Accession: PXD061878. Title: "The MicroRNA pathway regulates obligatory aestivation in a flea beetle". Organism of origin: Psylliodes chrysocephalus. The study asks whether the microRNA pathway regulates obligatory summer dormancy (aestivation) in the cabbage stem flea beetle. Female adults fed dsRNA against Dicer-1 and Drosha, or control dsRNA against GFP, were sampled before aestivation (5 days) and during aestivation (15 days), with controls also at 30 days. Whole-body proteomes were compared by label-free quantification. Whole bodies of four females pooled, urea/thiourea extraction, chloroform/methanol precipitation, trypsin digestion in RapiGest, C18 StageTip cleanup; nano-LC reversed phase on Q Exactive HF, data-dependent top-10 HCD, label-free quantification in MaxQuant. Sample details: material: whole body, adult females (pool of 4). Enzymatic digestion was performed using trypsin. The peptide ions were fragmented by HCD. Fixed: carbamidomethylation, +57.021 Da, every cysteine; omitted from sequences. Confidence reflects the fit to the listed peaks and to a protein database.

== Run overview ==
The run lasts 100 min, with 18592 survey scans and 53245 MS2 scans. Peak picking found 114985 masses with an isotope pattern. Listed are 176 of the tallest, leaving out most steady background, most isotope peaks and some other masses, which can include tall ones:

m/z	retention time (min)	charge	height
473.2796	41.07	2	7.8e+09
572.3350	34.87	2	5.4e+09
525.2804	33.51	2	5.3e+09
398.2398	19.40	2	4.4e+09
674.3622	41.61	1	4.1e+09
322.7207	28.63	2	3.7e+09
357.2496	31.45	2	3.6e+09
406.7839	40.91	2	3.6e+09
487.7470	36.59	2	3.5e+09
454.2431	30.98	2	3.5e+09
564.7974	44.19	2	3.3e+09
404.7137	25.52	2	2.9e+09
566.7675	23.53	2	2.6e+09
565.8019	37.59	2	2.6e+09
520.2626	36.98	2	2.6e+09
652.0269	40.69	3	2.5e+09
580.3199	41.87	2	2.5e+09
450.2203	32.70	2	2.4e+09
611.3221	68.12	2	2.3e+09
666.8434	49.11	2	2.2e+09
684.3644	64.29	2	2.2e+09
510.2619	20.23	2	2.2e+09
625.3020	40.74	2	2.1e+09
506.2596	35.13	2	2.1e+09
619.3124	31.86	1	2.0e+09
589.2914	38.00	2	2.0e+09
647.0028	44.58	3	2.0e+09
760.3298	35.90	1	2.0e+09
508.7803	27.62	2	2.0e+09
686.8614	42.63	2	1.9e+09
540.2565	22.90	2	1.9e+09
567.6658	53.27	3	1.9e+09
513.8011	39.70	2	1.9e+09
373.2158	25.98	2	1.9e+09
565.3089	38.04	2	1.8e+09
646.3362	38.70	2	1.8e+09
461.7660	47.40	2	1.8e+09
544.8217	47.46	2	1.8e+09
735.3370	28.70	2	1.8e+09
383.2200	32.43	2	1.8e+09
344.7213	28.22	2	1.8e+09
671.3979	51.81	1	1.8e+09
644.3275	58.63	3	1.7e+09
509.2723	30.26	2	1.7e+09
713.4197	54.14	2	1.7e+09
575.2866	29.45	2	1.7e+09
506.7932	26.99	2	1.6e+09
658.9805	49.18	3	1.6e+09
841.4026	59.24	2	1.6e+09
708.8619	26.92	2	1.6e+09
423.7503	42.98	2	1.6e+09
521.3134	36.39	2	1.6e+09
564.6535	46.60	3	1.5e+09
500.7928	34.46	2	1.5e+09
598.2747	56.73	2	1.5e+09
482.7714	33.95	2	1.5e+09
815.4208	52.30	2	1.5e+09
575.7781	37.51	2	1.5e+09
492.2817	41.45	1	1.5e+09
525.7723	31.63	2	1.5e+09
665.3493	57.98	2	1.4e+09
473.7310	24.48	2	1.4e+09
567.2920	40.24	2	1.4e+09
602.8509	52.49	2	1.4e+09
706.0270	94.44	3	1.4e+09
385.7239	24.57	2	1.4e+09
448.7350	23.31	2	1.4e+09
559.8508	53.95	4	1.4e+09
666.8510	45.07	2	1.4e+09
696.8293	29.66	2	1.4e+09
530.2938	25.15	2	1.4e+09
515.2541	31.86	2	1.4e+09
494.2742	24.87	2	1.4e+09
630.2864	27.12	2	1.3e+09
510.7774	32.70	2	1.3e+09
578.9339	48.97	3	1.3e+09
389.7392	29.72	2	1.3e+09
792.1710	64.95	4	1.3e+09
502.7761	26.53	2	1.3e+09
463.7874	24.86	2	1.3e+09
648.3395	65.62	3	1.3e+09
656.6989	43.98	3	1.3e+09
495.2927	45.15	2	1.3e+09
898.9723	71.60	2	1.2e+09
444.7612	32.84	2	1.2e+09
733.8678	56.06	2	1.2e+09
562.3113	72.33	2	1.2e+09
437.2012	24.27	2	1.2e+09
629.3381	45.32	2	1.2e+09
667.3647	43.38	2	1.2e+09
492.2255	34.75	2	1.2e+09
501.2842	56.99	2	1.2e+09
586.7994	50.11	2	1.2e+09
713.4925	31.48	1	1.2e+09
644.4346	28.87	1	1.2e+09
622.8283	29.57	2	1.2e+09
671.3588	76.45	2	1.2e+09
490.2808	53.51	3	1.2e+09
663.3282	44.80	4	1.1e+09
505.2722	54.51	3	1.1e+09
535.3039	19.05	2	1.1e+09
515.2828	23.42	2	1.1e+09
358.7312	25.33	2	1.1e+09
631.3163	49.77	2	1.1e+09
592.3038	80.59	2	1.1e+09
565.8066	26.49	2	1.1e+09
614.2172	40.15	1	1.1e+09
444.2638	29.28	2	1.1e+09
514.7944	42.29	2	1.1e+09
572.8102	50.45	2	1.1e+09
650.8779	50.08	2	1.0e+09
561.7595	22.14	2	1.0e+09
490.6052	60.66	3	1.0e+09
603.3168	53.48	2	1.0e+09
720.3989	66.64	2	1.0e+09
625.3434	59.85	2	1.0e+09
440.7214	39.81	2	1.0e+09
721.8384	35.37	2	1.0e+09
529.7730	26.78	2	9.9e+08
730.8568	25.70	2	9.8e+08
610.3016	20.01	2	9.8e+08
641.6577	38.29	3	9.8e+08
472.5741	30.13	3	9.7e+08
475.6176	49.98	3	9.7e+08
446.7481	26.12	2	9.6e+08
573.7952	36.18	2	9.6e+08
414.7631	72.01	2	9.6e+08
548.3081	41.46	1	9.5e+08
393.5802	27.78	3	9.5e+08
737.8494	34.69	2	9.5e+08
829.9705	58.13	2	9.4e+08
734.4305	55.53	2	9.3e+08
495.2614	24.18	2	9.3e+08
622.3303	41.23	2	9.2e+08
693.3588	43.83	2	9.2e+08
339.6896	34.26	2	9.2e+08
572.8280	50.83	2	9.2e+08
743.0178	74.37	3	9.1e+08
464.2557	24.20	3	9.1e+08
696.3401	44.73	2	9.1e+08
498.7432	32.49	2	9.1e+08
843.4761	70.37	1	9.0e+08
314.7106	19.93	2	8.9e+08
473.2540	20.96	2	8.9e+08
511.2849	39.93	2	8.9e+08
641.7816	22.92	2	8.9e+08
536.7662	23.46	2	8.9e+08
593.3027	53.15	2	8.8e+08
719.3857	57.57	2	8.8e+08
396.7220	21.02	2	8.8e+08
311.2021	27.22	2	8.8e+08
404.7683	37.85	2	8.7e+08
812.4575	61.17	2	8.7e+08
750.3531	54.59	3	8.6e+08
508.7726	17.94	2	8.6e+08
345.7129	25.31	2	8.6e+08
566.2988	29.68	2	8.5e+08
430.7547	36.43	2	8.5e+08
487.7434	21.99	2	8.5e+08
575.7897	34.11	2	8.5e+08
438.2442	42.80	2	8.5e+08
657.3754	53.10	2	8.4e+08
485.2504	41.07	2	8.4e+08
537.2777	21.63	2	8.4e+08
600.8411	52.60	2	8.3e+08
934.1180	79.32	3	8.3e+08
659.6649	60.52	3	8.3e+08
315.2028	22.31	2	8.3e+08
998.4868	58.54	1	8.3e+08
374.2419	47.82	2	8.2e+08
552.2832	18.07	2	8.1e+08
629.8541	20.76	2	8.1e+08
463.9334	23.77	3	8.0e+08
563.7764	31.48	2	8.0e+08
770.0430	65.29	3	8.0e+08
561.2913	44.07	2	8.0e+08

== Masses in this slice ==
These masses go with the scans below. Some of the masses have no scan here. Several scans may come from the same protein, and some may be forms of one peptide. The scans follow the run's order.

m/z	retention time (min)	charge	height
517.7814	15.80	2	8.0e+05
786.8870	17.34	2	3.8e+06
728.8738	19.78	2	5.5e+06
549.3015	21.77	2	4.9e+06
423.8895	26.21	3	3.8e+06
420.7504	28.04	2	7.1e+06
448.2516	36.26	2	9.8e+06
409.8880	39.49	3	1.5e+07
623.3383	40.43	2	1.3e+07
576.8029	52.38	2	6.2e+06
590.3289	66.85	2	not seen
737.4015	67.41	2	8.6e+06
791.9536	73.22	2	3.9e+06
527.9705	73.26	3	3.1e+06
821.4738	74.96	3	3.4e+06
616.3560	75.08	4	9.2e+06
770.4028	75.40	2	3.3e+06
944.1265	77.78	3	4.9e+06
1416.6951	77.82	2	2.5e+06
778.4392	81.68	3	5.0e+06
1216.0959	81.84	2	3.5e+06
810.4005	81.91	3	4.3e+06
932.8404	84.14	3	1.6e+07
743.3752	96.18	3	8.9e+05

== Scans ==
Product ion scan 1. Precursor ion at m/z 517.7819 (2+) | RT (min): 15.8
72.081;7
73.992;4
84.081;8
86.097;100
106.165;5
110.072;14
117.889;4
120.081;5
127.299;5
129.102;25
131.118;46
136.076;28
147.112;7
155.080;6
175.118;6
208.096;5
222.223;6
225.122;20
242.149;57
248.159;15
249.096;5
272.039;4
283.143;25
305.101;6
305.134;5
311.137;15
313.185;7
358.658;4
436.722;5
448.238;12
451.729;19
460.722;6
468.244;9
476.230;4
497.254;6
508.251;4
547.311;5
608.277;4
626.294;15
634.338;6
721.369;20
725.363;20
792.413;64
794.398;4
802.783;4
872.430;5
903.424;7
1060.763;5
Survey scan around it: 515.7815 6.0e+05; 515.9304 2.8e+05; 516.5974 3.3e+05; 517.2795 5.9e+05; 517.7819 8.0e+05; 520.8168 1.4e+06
Rank 1: LQASSVAETK with an M+1 precursor
Conf.: 99%
Protein: Eukaryotic translation initiation factor 3 subunit A (PSYICH_LOCUS3804, A0A9P0CN51)
Interpreted peaks: 72.081 immonium V; 84.081 immonium K-NH3; 86.097 immonium L/I; 129.102 y1-H2O; 147.112 y1; 225.122 b2-NH3; 242.149 b2; 248.159 y2; 313.185 b3; 448.238 y4; 451.729 y9-H2O^2; 547.311 y5; 634.338 y6; 721.369 y7; 792.413 y8

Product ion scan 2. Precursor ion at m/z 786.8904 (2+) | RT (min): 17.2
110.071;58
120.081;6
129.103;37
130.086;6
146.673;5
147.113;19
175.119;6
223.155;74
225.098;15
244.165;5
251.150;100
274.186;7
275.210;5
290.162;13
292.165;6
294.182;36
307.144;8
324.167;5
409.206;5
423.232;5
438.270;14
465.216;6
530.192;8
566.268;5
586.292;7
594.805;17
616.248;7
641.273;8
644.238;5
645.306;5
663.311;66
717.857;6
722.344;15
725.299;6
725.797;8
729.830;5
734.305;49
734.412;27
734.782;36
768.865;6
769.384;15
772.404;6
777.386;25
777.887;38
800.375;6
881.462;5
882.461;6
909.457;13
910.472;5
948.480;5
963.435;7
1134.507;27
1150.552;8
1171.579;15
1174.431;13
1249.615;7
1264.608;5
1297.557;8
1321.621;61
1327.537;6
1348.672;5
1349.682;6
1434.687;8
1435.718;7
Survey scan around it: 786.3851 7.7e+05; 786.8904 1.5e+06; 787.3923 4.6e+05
Rank 1: HLGSTIYHPTGTCK with an M+1 precursor
Conf.: 90%
Protein: Glucose-methanol-choline oxidoreductase N-terminal domain-containing protein (PSYICH_LOCUS9199, A0A9P0CQW4)
Interpreted peaks: 110.071 immonium H; 129.103 y1-H2O; 130.086 y1-NH3; 147.113 y1; 223.155 a2; 251.150 b2; 290.162 b3-H2O; 307.144 y2; 465.216 y4; 566.268 y5; 645.306 y6-H2O; 663.311 y6; 717.857 y13^2; 772.404 b7; 777.386 parent-H2O^2; 777.887 parent-H2O^2+i; 800.375 y7; 881.462 a8; 882.461 a8+i; 909.457 b8; 963.435 y8; 1264.608 y11; 1321.621 y12; 1434.687 y13

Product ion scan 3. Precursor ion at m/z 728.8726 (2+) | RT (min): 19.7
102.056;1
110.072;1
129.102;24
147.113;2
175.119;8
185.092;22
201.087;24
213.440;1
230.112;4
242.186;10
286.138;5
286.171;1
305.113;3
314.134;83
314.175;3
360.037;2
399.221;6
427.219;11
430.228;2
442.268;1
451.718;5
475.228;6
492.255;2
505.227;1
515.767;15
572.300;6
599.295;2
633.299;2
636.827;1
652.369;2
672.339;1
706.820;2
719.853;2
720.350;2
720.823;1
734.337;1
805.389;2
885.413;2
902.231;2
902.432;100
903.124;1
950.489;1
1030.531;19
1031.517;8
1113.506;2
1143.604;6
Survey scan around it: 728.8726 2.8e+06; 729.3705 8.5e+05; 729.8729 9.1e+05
Rank 1: [+42.0106]-AAEIKPATQSNER
Conf.: 99%
Protein: FYVE-type domain-containing protein (PSYICH_LOCUS6084, A0A9P0CK12)
Interpreted peaks: 102.056 immonium E; 175.119 y1; 185.092 b2; 201.087 int AE; 230.112 int TQ; 242.186 int IK; 286.138 a3; 314.134 b3; 399.221 a4; 427.219 b4; 442.268 int AEIK; 451.718 y8^2; 505.227 y4; 515.767 y9^2; 572.300 y10^2; 633.299 y5; 636.827 y11^2; 652.369 b6; 672.339 y12^2; 720.350 parent-NH3^2; 734.337 y6; 805.389 y7; 885.413 y8-NH3; 902.432 y8; 1030.531 y9; 1143.604 y10

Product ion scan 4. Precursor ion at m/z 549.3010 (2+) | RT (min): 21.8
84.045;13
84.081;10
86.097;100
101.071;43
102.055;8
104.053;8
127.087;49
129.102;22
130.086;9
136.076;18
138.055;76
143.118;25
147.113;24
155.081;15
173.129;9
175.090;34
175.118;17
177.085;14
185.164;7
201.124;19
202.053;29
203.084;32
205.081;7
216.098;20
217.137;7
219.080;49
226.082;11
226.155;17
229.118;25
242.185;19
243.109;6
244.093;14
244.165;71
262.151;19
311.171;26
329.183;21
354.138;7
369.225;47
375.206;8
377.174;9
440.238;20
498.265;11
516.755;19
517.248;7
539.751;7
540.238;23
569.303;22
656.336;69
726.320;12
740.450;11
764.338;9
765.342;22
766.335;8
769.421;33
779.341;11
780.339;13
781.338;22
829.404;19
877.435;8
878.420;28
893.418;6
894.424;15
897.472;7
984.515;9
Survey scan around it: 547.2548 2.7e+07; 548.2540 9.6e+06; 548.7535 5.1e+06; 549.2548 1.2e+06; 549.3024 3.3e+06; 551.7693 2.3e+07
Rank 1: VELVSPNNPK with an M+1 precursor
Conf.: 90%
Protein: Neurexin-4 (PSYICH_LOCUS3388, A0A9P0CL03)
Interpreted peaks: 84.045 immonium E-H2O; 84.081 immonium K-NH3; 86.097 immonium L/I; 102.055 immonium E; 129.102 y1-H2O; 130.086 y1-NH3; 147.113 y1; 201.124 a2; 226.155 y2-H2O; 229.118 b2; 244.165 y2; 569.303 y5; 656.336 y6

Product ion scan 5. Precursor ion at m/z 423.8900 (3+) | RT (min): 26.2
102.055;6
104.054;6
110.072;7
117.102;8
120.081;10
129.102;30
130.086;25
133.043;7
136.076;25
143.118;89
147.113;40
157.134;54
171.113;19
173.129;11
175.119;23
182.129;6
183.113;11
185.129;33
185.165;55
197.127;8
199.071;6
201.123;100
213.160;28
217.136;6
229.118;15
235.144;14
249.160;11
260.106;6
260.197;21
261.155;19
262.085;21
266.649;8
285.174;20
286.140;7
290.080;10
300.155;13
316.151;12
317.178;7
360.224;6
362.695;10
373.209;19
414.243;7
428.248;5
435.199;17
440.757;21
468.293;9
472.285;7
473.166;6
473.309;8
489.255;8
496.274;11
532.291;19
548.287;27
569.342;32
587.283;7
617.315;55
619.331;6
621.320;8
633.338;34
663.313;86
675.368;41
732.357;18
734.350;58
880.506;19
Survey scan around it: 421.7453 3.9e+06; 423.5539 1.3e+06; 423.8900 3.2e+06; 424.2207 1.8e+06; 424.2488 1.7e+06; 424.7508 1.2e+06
Rank 1: VCEPCHILLK with an M+1 precursor
Conf.: 65%
Protein: FYVE-type domain-containing protein (PSYICH_LOCUS6084, A0A9P0CK12), if the peptide is right
Interpreted peaks: 102.055 immonium E; 110.072 immonium H; 129.102 y1-H2O; 130.086 y1-NH3; 133.043 immonium C(cam); 147.113 y1; 260.106 b2; 260.197 y2; 440.757 y7^2; 496.274 y8-H2O^2; 880.506 y7

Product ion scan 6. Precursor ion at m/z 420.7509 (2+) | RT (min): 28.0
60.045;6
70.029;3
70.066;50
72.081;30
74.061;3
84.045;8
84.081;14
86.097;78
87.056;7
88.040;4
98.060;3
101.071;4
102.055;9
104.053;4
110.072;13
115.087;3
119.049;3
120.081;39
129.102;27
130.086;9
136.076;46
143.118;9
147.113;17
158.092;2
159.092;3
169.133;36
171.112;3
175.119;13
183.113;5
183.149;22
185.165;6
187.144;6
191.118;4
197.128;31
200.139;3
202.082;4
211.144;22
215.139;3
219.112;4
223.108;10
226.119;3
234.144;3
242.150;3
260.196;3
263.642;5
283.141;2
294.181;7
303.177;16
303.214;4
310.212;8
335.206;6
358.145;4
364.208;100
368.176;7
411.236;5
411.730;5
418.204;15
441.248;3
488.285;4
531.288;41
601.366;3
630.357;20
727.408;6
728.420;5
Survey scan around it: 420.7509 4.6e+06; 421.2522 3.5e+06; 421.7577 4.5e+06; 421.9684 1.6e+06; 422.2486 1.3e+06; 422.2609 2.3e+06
Rank 1: LPVIDGAR
Conf.: 99%
Protein: COP9 signalosome complex subunit 6 (PSYICH_LOCUS5556, A0A9P0CQU5)
Interpreted peaks: 70.066 immonium P; 72.081 immonium V; 86.097 immonium L/I; 88.040 immonium D; 158.092 y1-NH3; 169.133 int PV-CO; 175.119 y1; 183.149 a2; 197.128 int PV; 211.144 b2; 303.177 y3; 310.212 b3; 364.208 y7^2; 418.204 y4; 531.288 y5; 630.357 y6; 727.408 y7

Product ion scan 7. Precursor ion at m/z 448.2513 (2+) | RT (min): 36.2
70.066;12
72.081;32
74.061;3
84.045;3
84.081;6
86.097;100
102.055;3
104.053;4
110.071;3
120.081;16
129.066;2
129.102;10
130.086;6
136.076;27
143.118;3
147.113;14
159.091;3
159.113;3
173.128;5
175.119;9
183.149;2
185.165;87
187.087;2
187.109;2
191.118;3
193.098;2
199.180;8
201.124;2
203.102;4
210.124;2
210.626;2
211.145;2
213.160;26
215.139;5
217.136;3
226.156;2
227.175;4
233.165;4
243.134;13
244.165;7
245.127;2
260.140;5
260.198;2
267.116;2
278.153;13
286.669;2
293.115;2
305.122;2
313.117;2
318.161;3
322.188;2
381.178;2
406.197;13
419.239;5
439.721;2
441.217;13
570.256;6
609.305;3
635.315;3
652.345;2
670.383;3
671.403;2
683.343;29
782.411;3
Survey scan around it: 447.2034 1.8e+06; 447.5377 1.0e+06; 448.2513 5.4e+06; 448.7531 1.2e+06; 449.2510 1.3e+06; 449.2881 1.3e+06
Rank 1: LVLEYMK
Conf.: 99%
Protein: COP9 signalosome complex subunit 6 (PSYICH_LOCUS5556, A0A9P0CQU5)
Interpreted peaks: 72.081 immonium V; 84.045 immonium E-H2O; 84.081 immonium K-NH3; 86.097 immonium L/I; 102.055 immonium E; 104.053 immonium M; 129.102 y1-H2O; 130.086 y1-NH3; 136.076 immonium Y; 147.113 y1; 185.165 a2; 213.160 b2; 215.139 int LE-CO; 243.134 int LE; 260.140 y2-H2O; 278.153 y2; 293.115 int EY; 406.197 int LEY; 441.217 y3; 570.256 y4; 683.343 y5; 782.411 y6

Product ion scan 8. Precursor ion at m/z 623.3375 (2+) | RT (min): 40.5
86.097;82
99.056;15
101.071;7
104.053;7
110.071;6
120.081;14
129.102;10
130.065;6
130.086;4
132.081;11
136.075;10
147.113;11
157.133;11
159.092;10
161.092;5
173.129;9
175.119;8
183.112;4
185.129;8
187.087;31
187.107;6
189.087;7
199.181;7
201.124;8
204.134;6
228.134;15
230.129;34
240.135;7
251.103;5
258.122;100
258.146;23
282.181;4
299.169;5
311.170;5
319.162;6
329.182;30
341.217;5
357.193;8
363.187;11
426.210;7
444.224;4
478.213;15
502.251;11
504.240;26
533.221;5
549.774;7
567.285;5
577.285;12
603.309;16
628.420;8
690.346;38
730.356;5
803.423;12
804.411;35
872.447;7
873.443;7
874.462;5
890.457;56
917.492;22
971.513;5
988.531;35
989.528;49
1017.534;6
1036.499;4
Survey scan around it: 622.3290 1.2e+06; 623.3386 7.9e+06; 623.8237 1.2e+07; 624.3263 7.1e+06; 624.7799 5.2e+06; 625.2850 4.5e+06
Rank 1: SGIAINLVDSEK
Conf.: 99%
Protein: RNA helicase (PSYICH_LOCUS6278, A0A9P0CRV1)
Interpreted peaks: 86.097 immonium L/I; 129.102 y1-H2O; 130.086 y1-NH3; 147.113 y1; 240.135 b3-H2O; 258.146 b3; 299.169 int AIN; 311.170 b4-H2O; 329.182 b4; 341.217 int INL; 363.187 y3; 478.213 y4; 577.285 y5; 804.411 y7; 917.492 y8; 971.513 y9-NH3; 988.531 y9

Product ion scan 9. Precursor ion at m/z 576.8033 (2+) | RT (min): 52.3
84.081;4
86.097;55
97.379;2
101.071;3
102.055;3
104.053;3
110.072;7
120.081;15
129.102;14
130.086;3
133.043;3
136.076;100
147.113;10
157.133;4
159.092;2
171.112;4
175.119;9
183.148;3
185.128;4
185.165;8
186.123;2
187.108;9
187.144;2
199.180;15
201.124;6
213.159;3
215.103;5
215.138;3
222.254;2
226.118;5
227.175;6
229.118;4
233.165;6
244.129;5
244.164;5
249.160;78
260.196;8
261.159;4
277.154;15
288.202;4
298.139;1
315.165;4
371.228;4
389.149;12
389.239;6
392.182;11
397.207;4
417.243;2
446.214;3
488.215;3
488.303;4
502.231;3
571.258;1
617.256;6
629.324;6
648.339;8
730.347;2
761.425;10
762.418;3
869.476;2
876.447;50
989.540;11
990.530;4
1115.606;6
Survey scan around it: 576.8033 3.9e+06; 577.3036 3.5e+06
Rank 1: YLDLCVELK
Conf.: 99%
Protein: Eukaryotic translation initiation factor 3 subunit A (PSYICH_LOCUS3804, A0A9P0CN51)
Interpreted peaks: 84.081 immonium K-NH3; 86.097 immonium L/I; 102.055 immonium E; 129.102 y1-H2O; 130.086 y1-NH3; 133.043 immonium C(cam); 136.076 immonium Y; 147.113 y1; 201.124 int LD-CO; 229.118 int LD; 249.160 a2; 260.196 y2; 277.154 b2; 371.228 y3-H2O; 389.149 int DLC; 389.239 y3; 392.182 b3; 488.215 int DLCV; 488.303 y4; 502.231 int LDLC; 648.339 y5; 761.425 y6; 876.447 y7; 989.540 y8

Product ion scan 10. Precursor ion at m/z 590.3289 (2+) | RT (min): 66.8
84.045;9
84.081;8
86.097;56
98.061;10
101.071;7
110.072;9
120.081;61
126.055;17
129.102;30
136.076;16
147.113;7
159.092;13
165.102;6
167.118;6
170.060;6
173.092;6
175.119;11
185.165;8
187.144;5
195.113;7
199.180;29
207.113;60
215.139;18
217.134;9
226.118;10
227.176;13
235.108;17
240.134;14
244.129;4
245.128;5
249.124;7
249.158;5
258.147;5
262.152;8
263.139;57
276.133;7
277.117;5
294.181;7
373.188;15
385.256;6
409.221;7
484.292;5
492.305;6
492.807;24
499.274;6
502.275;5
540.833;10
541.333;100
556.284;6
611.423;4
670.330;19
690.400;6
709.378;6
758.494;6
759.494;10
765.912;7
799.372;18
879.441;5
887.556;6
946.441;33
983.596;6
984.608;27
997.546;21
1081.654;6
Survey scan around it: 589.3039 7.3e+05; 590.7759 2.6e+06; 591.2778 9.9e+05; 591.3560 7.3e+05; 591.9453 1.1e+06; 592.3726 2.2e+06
Rank 1: TAAFVLAMLSR
Conf.: 40%
Protein: RNA helicase (PSYICH_LOCUS6278, A0A9P0CRV1), if the peptide is right
Interpreted peaks: 86.097 immonium L/I; 120.081 immonium F; 173.092 b2; 175.119 y1; 226.118 b3-H2O; 244.129 b3; 245.128 y2-NH3; 262.152 y2; 373.188 b4-H2O; 690.400 y6

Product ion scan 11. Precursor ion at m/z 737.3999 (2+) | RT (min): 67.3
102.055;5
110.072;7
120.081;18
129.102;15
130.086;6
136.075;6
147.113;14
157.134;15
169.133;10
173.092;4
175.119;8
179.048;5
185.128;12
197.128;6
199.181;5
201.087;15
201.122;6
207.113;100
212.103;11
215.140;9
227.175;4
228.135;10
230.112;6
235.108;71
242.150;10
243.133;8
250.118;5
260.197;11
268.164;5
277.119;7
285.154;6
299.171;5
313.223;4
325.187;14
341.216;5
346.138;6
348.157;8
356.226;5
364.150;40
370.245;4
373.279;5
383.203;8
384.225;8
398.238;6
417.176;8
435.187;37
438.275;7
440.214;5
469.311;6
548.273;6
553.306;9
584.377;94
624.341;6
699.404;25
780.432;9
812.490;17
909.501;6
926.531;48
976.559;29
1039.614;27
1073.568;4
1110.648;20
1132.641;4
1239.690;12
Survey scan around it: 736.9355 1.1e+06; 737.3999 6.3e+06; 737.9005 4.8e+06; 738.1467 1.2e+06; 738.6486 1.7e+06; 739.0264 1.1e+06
Rank 1: SFEALNLDPNLLK
Conf.: 99%
Protein: RNA helicase (PSYICH_LOCUS6278, A0A9P0CRV1)
Interpreted peaks: 102.055 immonium E; 120.081 immonium F; 129.102 y1-H2O; 130.086 y1-NH3; 147.113 y1; 157.134 int AL-CO; 173.092 int EA-CO; 185.128 int AL; 199.181 int LL-CO; 201.087 int EA; 207.113 a2; 212.103 int PN; 227.175 int LL; 228.135 int LN; 235.108 b2; 260.197 y2; 277.119 int FE; 299.171 int ALN; 325.187 int PNL; 341.216 int LNL; 346.138 b3-H2O; 348.157 int FEA; 364.150 b3; 373.279 y3; 398.238 y7-NH3^2; 417.176 b4-H2O; 435.187 b4; 438.275 int PNLL; 440.214 int NLDP; 469.311 y4-H2O; 548.273 b5; 584.377 y5; 699.404 y6; 812.490 y7; 909.501 y8-NH3; 926.531 y8; 1039.614 y9; 1110.648 y10; 1239.690 y11

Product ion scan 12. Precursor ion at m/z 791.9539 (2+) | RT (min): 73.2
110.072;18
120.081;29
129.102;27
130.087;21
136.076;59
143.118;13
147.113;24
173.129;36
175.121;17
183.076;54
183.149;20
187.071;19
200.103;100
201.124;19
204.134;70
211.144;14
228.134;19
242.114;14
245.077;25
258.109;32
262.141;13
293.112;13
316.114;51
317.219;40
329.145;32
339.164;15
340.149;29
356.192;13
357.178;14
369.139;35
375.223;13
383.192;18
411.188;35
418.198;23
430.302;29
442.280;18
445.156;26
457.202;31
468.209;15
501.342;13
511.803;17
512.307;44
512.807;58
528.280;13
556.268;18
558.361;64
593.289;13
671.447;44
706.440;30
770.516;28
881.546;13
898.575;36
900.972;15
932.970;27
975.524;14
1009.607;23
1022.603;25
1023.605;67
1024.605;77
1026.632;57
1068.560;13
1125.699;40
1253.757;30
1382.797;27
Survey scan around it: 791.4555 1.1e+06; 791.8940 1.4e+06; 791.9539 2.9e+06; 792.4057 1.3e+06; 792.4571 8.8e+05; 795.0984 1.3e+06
Rank 1: AQEGAVQQVIGALIGK with an M+1 precursor
Conf.: 99%
Protein: COP9 signalosome complex subunit 6 (PSYICH_LOCUS5556, A0A9P0CQU5)
Interpreted peaks: 129.102 y1-H2O; 130.087 y1-NH3; 147.113 y1; 183.076 b2-NH3; 187.071 int EG; 200.103 b2; 204.134 y2; 228.134 int VQ; 258.109 int QE; 317.219 y3; 329.145 b3; 356.192 int VQQ; 357.178 int EGAV; 369.139 b4-NH3; 430.302 y4; 457.202 b5; 501.342 y5; 528.280 a6; 556.268 b6; 558.361 y6; 671.447 y7; 770.516 y8; 881.546 y9-NH3; 898.575 y9; 1009.607 y10-NH3; 1026.632 y10; 1125.699 y11; 1253.757 y13; 1382.797 y14

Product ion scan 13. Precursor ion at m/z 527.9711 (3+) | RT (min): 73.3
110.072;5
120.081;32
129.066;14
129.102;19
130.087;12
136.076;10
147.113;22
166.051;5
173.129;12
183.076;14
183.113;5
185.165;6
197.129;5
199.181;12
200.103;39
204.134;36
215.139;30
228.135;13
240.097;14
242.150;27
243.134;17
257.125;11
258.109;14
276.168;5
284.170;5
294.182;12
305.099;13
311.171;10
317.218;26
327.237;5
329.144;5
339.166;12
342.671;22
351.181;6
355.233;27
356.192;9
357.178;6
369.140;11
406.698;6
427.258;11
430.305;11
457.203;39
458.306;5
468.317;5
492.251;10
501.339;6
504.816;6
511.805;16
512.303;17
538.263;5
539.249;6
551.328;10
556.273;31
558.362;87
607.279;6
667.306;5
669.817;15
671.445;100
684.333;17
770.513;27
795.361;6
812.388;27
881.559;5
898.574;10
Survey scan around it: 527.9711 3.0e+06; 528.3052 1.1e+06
Rank 1: AQEGAVQQVIGALIGK
Conf.: 99%
Protein: COP9 signalosome complex subunit 6 (PSYICH_LOCUS5556, A0A9P0CQU5)
Interpreted peaks: 129.066 int GA; 129.102 y1-H2O; 130.087 y1-NH3; 147.113 y1; 183.076 b2-NH3; 200.103 b2; 204.134 y2; 228.135 int VQ; 240.097 int QE-H2O; 242.150 int IGA; 257.125 int QQ; 258.109 int QE; 317.218 y3; 329.144 b3; 355.233 int IGAL; 356.192 int VQQ; 357.178 int EGAV; 369.140 b4-NH3; 430.305 y4; 457.203 b5; 501.339 y5; 538.263 b6-H2O; 539.249 b6-NH3; 556.273 b6; 558.362 y6; 667.306 b7-NH3; 671.445 y7; 684.333 b7; 770.513 y8; 795.361 b8-NH3; 812.388 b8; 898.574 y9

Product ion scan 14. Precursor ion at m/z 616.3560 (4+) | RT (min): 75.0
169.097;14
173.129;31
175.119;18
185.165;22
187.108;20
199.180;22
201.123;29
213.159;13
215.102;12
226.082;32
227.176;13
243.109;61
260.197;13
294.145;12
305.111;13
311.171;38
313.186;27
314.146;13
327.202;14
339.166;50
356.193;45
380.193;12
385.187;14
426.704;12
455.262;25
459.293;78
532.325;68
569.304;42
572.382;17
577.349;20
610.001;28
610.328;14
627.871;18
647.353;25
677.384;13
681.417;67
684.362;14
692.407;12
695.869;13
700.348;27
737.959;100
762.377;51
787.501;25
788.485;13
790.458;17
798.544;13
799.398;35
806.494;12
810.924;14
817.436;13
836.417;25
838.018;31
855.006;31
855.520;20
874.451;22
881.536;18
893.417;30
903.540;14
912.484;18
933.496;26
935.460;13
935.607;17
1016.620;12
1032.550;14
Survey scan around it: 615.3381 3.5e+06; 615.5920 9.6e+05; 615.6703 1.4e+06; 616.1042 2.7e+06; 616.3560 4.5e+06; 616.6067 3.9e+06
Rank 1: NQLVNMSTVLNQAIHIIIPSKK with an M+1 precursor
Conf.: 99%
Protein: Eukaryotic translation initiation factor 3 subunit A (PSYICH_LOCUS3804, A0A9P0CN51)
Interpreted peaks: 173.129 int TV-CO; 185.165 int LV-CO; 199.180 int II-CO; 201.123 int TV; 213.159 int LV; 226.082 b2-NH3; 227.176 int II; 243.109 b2; 313.186 int QAI; 314.146 int NQA; 327.202 int LVN; 339.166 b3-NH3; 356.193 b3; 455.262 b4; 459.293 y4; 569.304 b5; 572.382 y5; 681.417 y12^2; 700.348 b6; 737.959 y13^2; 787.501 y14^2; 798.544 y7; 838.018 y15^2; 881.536 y16^2; 935.607 y8

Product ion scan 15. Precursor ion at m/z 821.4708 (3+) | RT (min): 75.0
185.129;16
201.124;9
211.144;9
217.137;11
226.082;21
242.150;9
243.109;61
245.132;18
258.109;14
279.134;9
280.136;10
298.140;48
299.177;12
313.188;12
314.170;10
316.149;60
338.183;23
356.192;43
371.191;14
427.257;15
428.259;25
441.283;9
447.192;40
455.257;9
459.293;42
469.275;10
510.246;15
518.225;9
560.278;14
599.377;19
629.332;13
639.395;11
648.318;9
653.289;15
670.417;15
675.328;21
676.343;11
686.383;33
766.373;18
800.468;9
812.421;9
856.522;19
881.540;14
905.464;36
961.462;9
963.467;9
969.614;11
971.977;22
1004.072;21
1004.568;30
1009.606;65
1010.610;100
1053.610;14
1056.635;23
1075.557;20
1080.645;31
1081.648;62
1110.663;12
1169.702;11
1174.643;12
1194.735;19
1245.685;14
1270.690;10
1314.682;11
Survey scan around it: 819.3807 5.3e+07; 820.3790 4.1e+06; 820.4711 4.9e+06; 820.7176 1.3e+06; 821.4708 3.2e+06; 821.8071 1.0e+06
Rank 1: NQLVNMSTVLNQAIHIIIPSKK with an M+1 precursor
Conf.: 60%
Protein: Eukaryotic translation initiation factor 3 subunit A (PSYICH_LOCUS3804, A0A9P0CN51), if the peptide is right
Interpreted peaks: 226.082 b2-NH3; 243.109 b2; 338.183 b3-H2O; 356.192 b3; 441.283 y4-H2O; 455.257 b4; 459.293 y4; 881.540 y16^2; 1004.072 y18^2; 1004.568 y18^2+i; 1053.610 y19^2

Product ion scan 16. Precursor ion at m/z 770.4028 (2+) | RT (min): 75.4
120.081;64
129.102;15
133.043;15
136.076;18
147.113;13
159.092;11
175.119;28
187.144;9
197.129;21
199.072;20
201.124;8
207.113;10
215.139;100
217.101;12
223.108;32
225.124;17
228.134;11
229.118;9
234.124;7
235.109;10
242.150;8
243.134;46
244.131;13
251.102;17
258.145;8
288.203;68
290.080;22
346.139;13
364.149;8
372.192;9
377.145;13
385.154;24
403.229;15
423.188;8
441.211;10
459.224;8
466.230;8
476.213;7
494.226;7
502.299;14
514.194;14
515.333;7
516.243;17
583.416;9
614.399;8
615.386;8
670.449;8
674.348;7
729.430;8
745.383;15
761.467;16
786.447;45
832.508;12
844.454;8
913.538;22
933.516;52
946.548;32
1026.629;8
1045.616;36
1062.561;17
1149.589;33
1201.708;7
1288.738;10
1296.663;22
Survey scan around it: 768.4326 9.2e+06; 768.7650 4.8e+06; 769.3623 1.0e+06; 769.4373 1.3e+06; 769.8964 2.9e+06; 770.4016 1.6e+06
Rank 1: [-17.0265]-QICEINESPILLK
Conf.: 90%
Protein: COP9 signalosome complex subunit 6 (PSYICH_LOCUS5556, A0A9P0CQU5)
Interpreted peaks: 129.102 y1-H2O; 133.043 immonium C(cam); 147.113 y1; 197.129 a2; 207.113 b2-H2O; 225.124 b2; 385.154 b3; 514.194 b4; 583.416 y5; 670.449 y6; 913.538 y8; 1026.629 y9

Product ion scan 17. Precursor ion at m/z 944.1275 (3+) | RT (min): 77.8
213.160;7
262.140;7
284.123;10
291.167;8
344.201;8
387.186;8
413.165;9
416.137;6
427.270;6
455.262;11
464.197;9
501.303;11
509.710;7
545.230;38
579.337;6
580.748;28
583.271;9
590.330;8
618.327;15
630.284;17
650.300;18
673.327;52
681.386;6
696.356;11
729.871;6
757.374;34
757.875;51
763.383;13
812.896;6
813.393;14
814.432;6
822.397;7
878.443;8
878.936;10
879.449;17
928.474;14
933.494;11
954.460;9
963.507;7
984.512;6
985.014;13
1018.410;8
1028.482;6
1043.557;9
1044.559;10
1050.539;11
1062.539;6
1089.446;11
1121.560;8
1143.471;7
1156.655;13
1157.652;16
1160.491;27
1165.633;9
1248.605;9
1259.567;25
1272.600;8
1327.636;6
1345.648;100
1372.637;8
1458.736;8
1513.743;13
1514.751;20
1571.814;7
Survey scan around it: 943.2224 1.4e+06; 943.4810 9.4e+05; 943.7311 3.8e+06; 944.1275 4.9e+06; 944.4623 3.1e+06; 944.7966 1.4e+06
Rank 1: LDACSDEINAAVIIPGEEGIISVSDDK
Conf.: 99%
Protein: FYVE-type domain-containing protein (PSYICH_LOCUS6084, A0A9P0CK12)
Interpreted peaks: 262.140 y2; 284.123 int PGE; 413.165 int PGEE; 464.197 y4; 583.271 int PGEEGI; 650.300 y6; 673.327 y13^2; 729.871 y14^2; 763.383 y7; 933.494 y9; 1018.410 b9; 1062.539 y10; 1089.446 b10; 1143.471 b11-NH3; 1160.491 b11; 1248.605 y12; 1259.567 b12; 1327.636 y13-H2O; 1345.648 y13; 1372.637 b13; 1458.736 y14; 1571.814 y15

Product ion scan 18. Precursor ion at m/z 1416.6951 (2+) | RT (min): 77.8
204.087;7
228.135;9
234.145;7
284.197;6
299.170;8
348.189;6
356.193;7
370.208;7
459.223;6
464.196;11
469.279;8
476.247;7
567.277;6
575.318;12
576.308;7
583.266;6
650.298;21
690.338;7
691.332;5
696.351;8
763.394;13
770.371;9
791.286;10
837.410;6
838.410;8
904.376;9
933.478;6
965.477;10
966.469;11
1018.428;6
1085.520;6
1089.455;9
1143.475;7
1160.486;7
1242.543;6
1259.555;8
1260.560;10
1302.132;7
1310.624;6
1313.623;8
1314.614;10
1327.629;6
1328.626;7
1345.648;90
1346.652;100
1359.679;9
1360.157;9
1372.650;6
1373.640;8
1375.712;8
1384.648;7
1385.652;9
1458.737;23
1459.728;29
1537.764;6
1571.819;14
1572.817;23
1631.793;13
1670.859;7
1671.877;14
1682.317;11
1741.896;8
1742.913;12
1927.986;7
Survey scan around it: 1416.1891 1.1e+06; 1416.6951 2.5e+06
Rank 1: LDACSDEINAAVIIPGEEGIISVSDDK with an M+2 precursor
Conf.: 90%
Protein: FYVE-type domain-containing protein (PSYICH_LOCUS6084, A0A9P0CK12)
Interpreted peaks: 284.197 int AVI; 299.170 int INA; 356.193 int NAAV; 370.208 int INAA; 464.196 y4; 650.298 y6; 763.394 y7; 791.286 b7; 904.376 b8; 933.478 y9; 1018.428 b9; 1089.455 b10; 1143.475 b11-NH3; 1160.486 b11; 1242.543 b12-NH3; 1259.555 b12; 1260.560 b12+i; 1327.629 y13-H2O; 1328.626 y13-NH3; 1345.648 y13; 1346.652 y13+i; 1372.650 b13; 1458.737 y14; 1459.728 y14+i; 1571.819 y15; 1572.817 y15+i; 1670.859 y16; 1741.896 y17; 1742.913 y17+i

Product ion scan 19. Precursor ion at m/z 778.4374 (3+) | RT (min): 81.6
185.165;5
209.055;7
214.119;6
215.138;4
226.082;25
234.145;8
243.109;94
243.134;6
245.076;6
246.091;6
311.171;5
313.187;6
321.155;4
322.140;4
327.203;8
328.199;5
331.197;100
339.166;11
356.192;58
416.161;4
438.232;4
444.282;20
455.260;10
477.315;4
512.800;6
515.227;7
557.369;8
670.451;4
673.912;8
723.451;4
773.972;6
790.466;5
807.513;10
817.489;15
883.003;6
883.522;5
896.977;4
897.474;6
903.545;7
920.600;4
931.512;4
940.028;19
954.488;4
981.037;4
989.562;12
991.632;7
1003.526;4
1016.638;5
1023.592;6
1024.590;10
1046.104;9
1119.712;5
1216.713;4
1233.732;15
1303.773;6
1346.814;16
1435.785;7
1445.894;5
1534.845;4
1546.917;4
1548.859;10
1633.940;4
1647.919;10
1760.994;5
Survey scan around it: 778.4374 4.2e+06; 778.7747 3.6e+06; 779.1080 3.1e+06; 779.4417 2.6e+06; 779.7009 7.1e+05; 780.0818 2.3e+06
Rank 1: NQLVNMSTVLNQAIHIIIPSK
Conf.: 99%
Protein: Eukaryotic translation initiation factor 3 subunit A (PSYICH_LOCUS3804, A0A9P0CN51)
Interpreted peaks: 214.119 int VN; 226.082 b2-NH3; 234.145 y2; 243.109 b2; 246.091 int NM; 313.187 y3-H2O; 327.203 int LVN; 328.199 a3; 331.197 y3; 339.166 b3-NH3; 356.192 b3; 438.232 b4-NH3; 444.282 y4; 455.260 b4; 477.315 int IHII; 557.369 y5; 670.451 y6; 673.912 y12^2; 723.451 y13^2; 773.972 y14^2; 807.513 y7; 817.489 y15^2; 883.003 y16^2; 920.600 y8; 931.512 y17-NH3^2; 940.028 y17^2; 981.037 y18-NH3^2; 989.562 y18^2; 991.632 y9; 1046.104 y19^2; 1216.713 y11-NH3; 1233.732 y11; 1346.814 y12; 1445.894 y13; 1546.917 y14

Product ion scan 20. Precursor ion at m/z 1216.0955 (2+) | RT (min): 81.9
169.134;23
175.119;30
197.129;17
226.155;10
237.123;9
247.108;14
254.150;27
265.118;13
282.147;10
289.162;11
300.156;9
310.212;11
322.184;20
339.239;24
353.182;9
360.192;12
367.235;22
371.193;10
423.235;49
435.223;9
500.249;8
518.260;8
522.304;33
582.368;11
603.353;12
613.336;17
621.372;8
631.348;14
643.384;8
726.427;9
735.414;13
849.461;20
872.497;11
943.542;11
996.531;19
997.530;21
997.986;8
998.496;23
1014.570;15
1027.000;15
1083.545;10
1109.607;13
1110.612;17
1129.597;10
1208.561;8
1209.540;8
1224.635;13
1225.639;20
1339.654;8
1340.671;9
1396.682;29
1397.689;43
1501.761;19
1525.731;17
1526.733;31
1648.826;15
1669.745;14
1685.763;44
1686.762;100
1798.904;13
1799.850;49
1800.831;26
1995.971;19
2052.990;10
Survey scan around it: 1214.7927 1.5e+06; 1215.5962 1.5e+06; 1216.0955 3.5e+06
Rank 1: YTLGPVICEGDDLFNNVVTFR with an M+2 precursor
Conf.: 99%
Protein: Neurexin-4 (PSYICH_LOCUS3388, A0A9P0CL03)
Interpreted peaks: 175.119 y1; 237.123 a2; 247.108 b2-H2O; 254.150 int GPV; 265.118 b2; 310.212 int PVI; 322.184 y2; 360.192 b3-H2O; 367.235 int LGPV; 423.235 y3; 435.223 b4; 522.304 y4; 603.353 a6; 613.336 b6-H2O; 621.372 y5; 631.348 b6; 726.427 b7-H2O; 735.414 y6; 849.461 y7; 996.531 y8; 997.530 y8+i; 997.986 y17^2; 998.496 y17^2+i; 1109.607 y9; 1110.612 y9+i; 1224.635 y10; 1225.639 y10+i; 1339.654 y11; 1396.682 y12; 1397.689 y12+i; 1525.731 y13; 1526.733 y13+i; 1685.763 y14; 1686.762 y14+i

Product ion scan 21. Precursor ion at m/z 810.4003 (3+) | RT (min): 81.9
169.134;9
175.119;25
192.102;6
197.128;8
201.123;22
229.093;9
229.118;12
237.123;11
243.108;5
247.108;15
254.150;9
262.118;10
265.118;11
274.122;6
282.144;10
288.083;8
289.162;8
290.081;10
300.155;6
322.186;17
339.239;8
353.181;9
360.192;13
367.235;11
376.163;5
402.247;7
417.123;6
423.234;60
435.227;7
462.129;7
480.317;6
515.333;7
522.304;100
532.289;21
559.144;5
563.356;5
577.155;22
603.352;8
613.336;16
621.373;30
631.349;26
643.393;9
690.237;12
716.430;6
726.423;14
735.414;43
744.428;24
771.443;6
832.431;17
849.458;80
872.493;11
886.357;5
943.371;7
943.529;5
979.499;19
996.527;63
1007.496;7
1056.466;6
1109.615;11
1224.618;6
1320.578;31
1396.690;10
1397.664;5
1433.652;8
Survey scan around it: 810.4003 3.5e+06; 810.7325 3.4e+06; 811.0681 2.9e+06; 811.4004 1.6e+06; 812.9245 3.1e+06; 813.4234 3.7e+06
Rank 1: YTLGPVICEGDDLFNNVVTFR
Conf.: 99%
Protein: Neurexin-4 (PSYICH_LOCUS3388, A0A9P0CL03)
Interpreted peaks: 169.134 int PV-CO; 175.119 y1; 197.128 int PV; 201.123 int VT; 229.093 int NN; 229.118 int DL; 237.123 a2; 247.108 b2-H2O; 254.150 int GPV; 262.118 int FN; 265.118 b2; 274.122 int IC; 288.083 int GDD; 290.081 int CE; 322.186 y2; 360.192 b3-H2O; 367.235 int LGPV; 376.163 int FNN; 417.123 int EGDD; 423.234 y3; 435.227 b4; 462.129 int CEGD; 522.304 y4; 603.352 a6; 613.336 b6-H2O; 621.373 y5; 631.349 b6; 716.430 a7; 726.423 b7-H2O; 735.414 y6; 744.428 b7; 832.431 y7-NH3; 849.458 y7; 979.499 y8-NH3; 996.527 y8; 1109.615 y9; 1320.578 b12; 1396.690 y12; 1433.652 b13

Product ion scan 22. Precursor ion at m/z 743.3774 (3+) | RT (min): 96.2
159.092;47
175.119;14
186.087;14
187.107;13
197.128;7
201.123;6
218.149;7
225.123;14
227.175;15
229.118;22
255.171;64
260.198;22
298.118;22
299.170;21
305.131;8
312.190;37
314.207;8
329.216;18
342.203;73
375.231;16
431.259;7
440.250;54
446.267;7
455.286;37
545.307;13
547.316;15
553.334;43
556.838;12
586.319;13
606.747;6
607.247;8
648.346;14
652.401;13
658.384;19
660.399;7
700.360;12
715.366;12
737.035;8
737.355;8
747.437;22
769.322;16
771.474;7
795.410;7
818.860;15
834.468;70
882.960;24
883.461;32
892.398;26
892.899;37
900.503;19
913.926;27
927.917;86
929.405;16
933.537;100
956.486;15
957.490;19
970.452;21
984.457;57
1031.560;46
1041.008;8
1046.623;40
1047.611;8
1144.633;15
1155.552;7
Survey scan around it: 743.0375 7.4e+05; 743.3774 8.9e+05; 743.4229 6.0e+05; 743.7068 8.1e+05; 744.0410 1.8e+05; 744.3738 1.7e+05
Rank 1: unknown

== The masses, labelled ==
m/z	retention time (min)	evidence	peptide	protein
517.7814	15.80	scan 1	LQASSVAETK with an M+1 precursor	Eukaryotic translation initiation factor 3 subunit A (A0A9P0CN51)
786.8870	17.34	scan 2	HLGSTIYHPTGTCK with an M+1 precursor	Glucose-methanol-choline oxidoreductase N-terminal domain-containing protein (A0A9P0CQW4)
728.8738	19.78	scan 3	[+42.0106]-AAEIKPATQSNER	FYVE-type domain-containing protein (A0A9P0CK12)
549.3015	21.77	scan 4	VELVSPNNPK with an M+1 precursor	Neurexin-4 (A0A9P0CL03)
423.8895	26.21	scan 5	VCEPCHILLK with an M+1 precursor (uncertain)	FYVE-type domain-containing protein (A0A9P0CK12), if the peptide is right
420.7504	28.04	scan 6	LPVIDGAR	COP9 signalosome complex subunit 6 (A0A9P0CQU5)
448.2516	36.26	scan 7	LVLEYMK	COP9 signalosome complex subunit 6 (A0A9P0CQU5)
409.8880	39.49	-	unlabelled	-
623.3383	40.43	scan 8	SGIAINLVDSEK	RNA helicase (A0A9P0CRV1)
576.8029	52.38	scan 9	YLDLCVELK	Eukaryotic translation initiation factor 3 subunit A (A0A9P0CN51)
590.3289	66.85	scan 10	TAAFVLAMLSR (only a guess)	RNA helicase (A0A9P0CRV1), if the peptide is right
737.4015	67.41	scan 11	SFEALNLDPNLLK	RNA helicase (A0A9P0CRV1)
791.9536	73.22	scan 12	AQEGAVQQVIGALIGK with an M+1 precursor	COP9 signalosome complex subunit 6 (A0A9P0CQU5)
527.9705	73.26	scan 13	AQEGAVQQVIGALIGK	COP9 signalosome complex subunit 6 (A0A9P0CQU5)
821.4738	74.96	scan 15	NQLVNMSTVLNQAIHIIIPSKK with an M+1 precursor (uncertain)	Eukaryotic translation initiation factor 3 subunit A (A0A9P0CN51), if the peptide is right
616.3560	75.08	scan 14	NQLVNMSTVLNQAIHIIIPSKK with an M+1 precursor	Eukaryotic translation initiation factor 3 subunit A (A0A9P0CN51)
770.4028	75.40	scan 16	[-17.0265]-QICEINESPILLK	COP9 signalosome complex subunit 6 (A0A9P0CQU5)
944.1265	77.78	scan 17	LDACSDEINAAVIIPGEEGIISVSDDK	FYVE-type domain-containing protein (A0A9P0CK12)
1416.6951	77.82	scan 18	LDACSDEINAAVIIPGEEGIISVSDDK with an M+2 precursor	FYVE-type domain-containing protein (A0A9P0CK12)
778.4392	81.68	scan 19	NQLVNMSTVLNQAIHIIIPSK	Eukaryotic translation initiation factor 3 subunit A (A0A9P0CN51)
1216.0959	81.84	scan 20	YTLGPVICEGDDLFNNVVTFR with an M+2 precursor	Neurexin-4 (A0A9P0CL03)
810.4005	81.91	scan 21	YTLGPVICEGDDLFNNVVTFR	Neurexin-4 (A0A9P0CL03)
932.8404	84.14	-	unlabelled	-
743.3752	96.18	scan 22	unlabelled	-

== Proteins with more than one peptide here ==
- Scans 1, 9, 14 and 19: 4 peptides of Eukaryotic translation initiation factor 3 subunit A (PSYICH_LOCUS3804, A0A9P0CN51). These scans cover residues 56-64, 522-543 and 955-964 of its 1152 residues. Scan 15 may belong here too.
- Scans 3, 17 and 18: 2 peptides of FYVE-type domain-containing protein (PSYICH_LOCUS6084, A0A9P0CK12). These scans cover residues 2-14 and 27-53 of its 406 residues. Scan 5 may belong here too.
- Scans 4, 20 and 21: 2 peptides of Neurexin-4 (PSYICH_LOCUS3388, A0A9P0CL03). These scans cover residues 415-424 and 774-794 of its 930 residues.
- Scans 6, 7, 12, 13 and 16: 4 peptides of COP9 signalosome complex subunit 6 (PSYICH_LOCUS5556, A0A9P0CQU5). These scans cover residues 65-80, 146-158, 243-249 and 273-280 of its 333 residues.
- Scans 8 and 11: 2 peptides of RNA helicase (PSYICH_LOCUS6278, A0A9P0CRV1). These scans cover residues 78-90 and 422-433 of its 467 residues. Scan 10 may belong here too.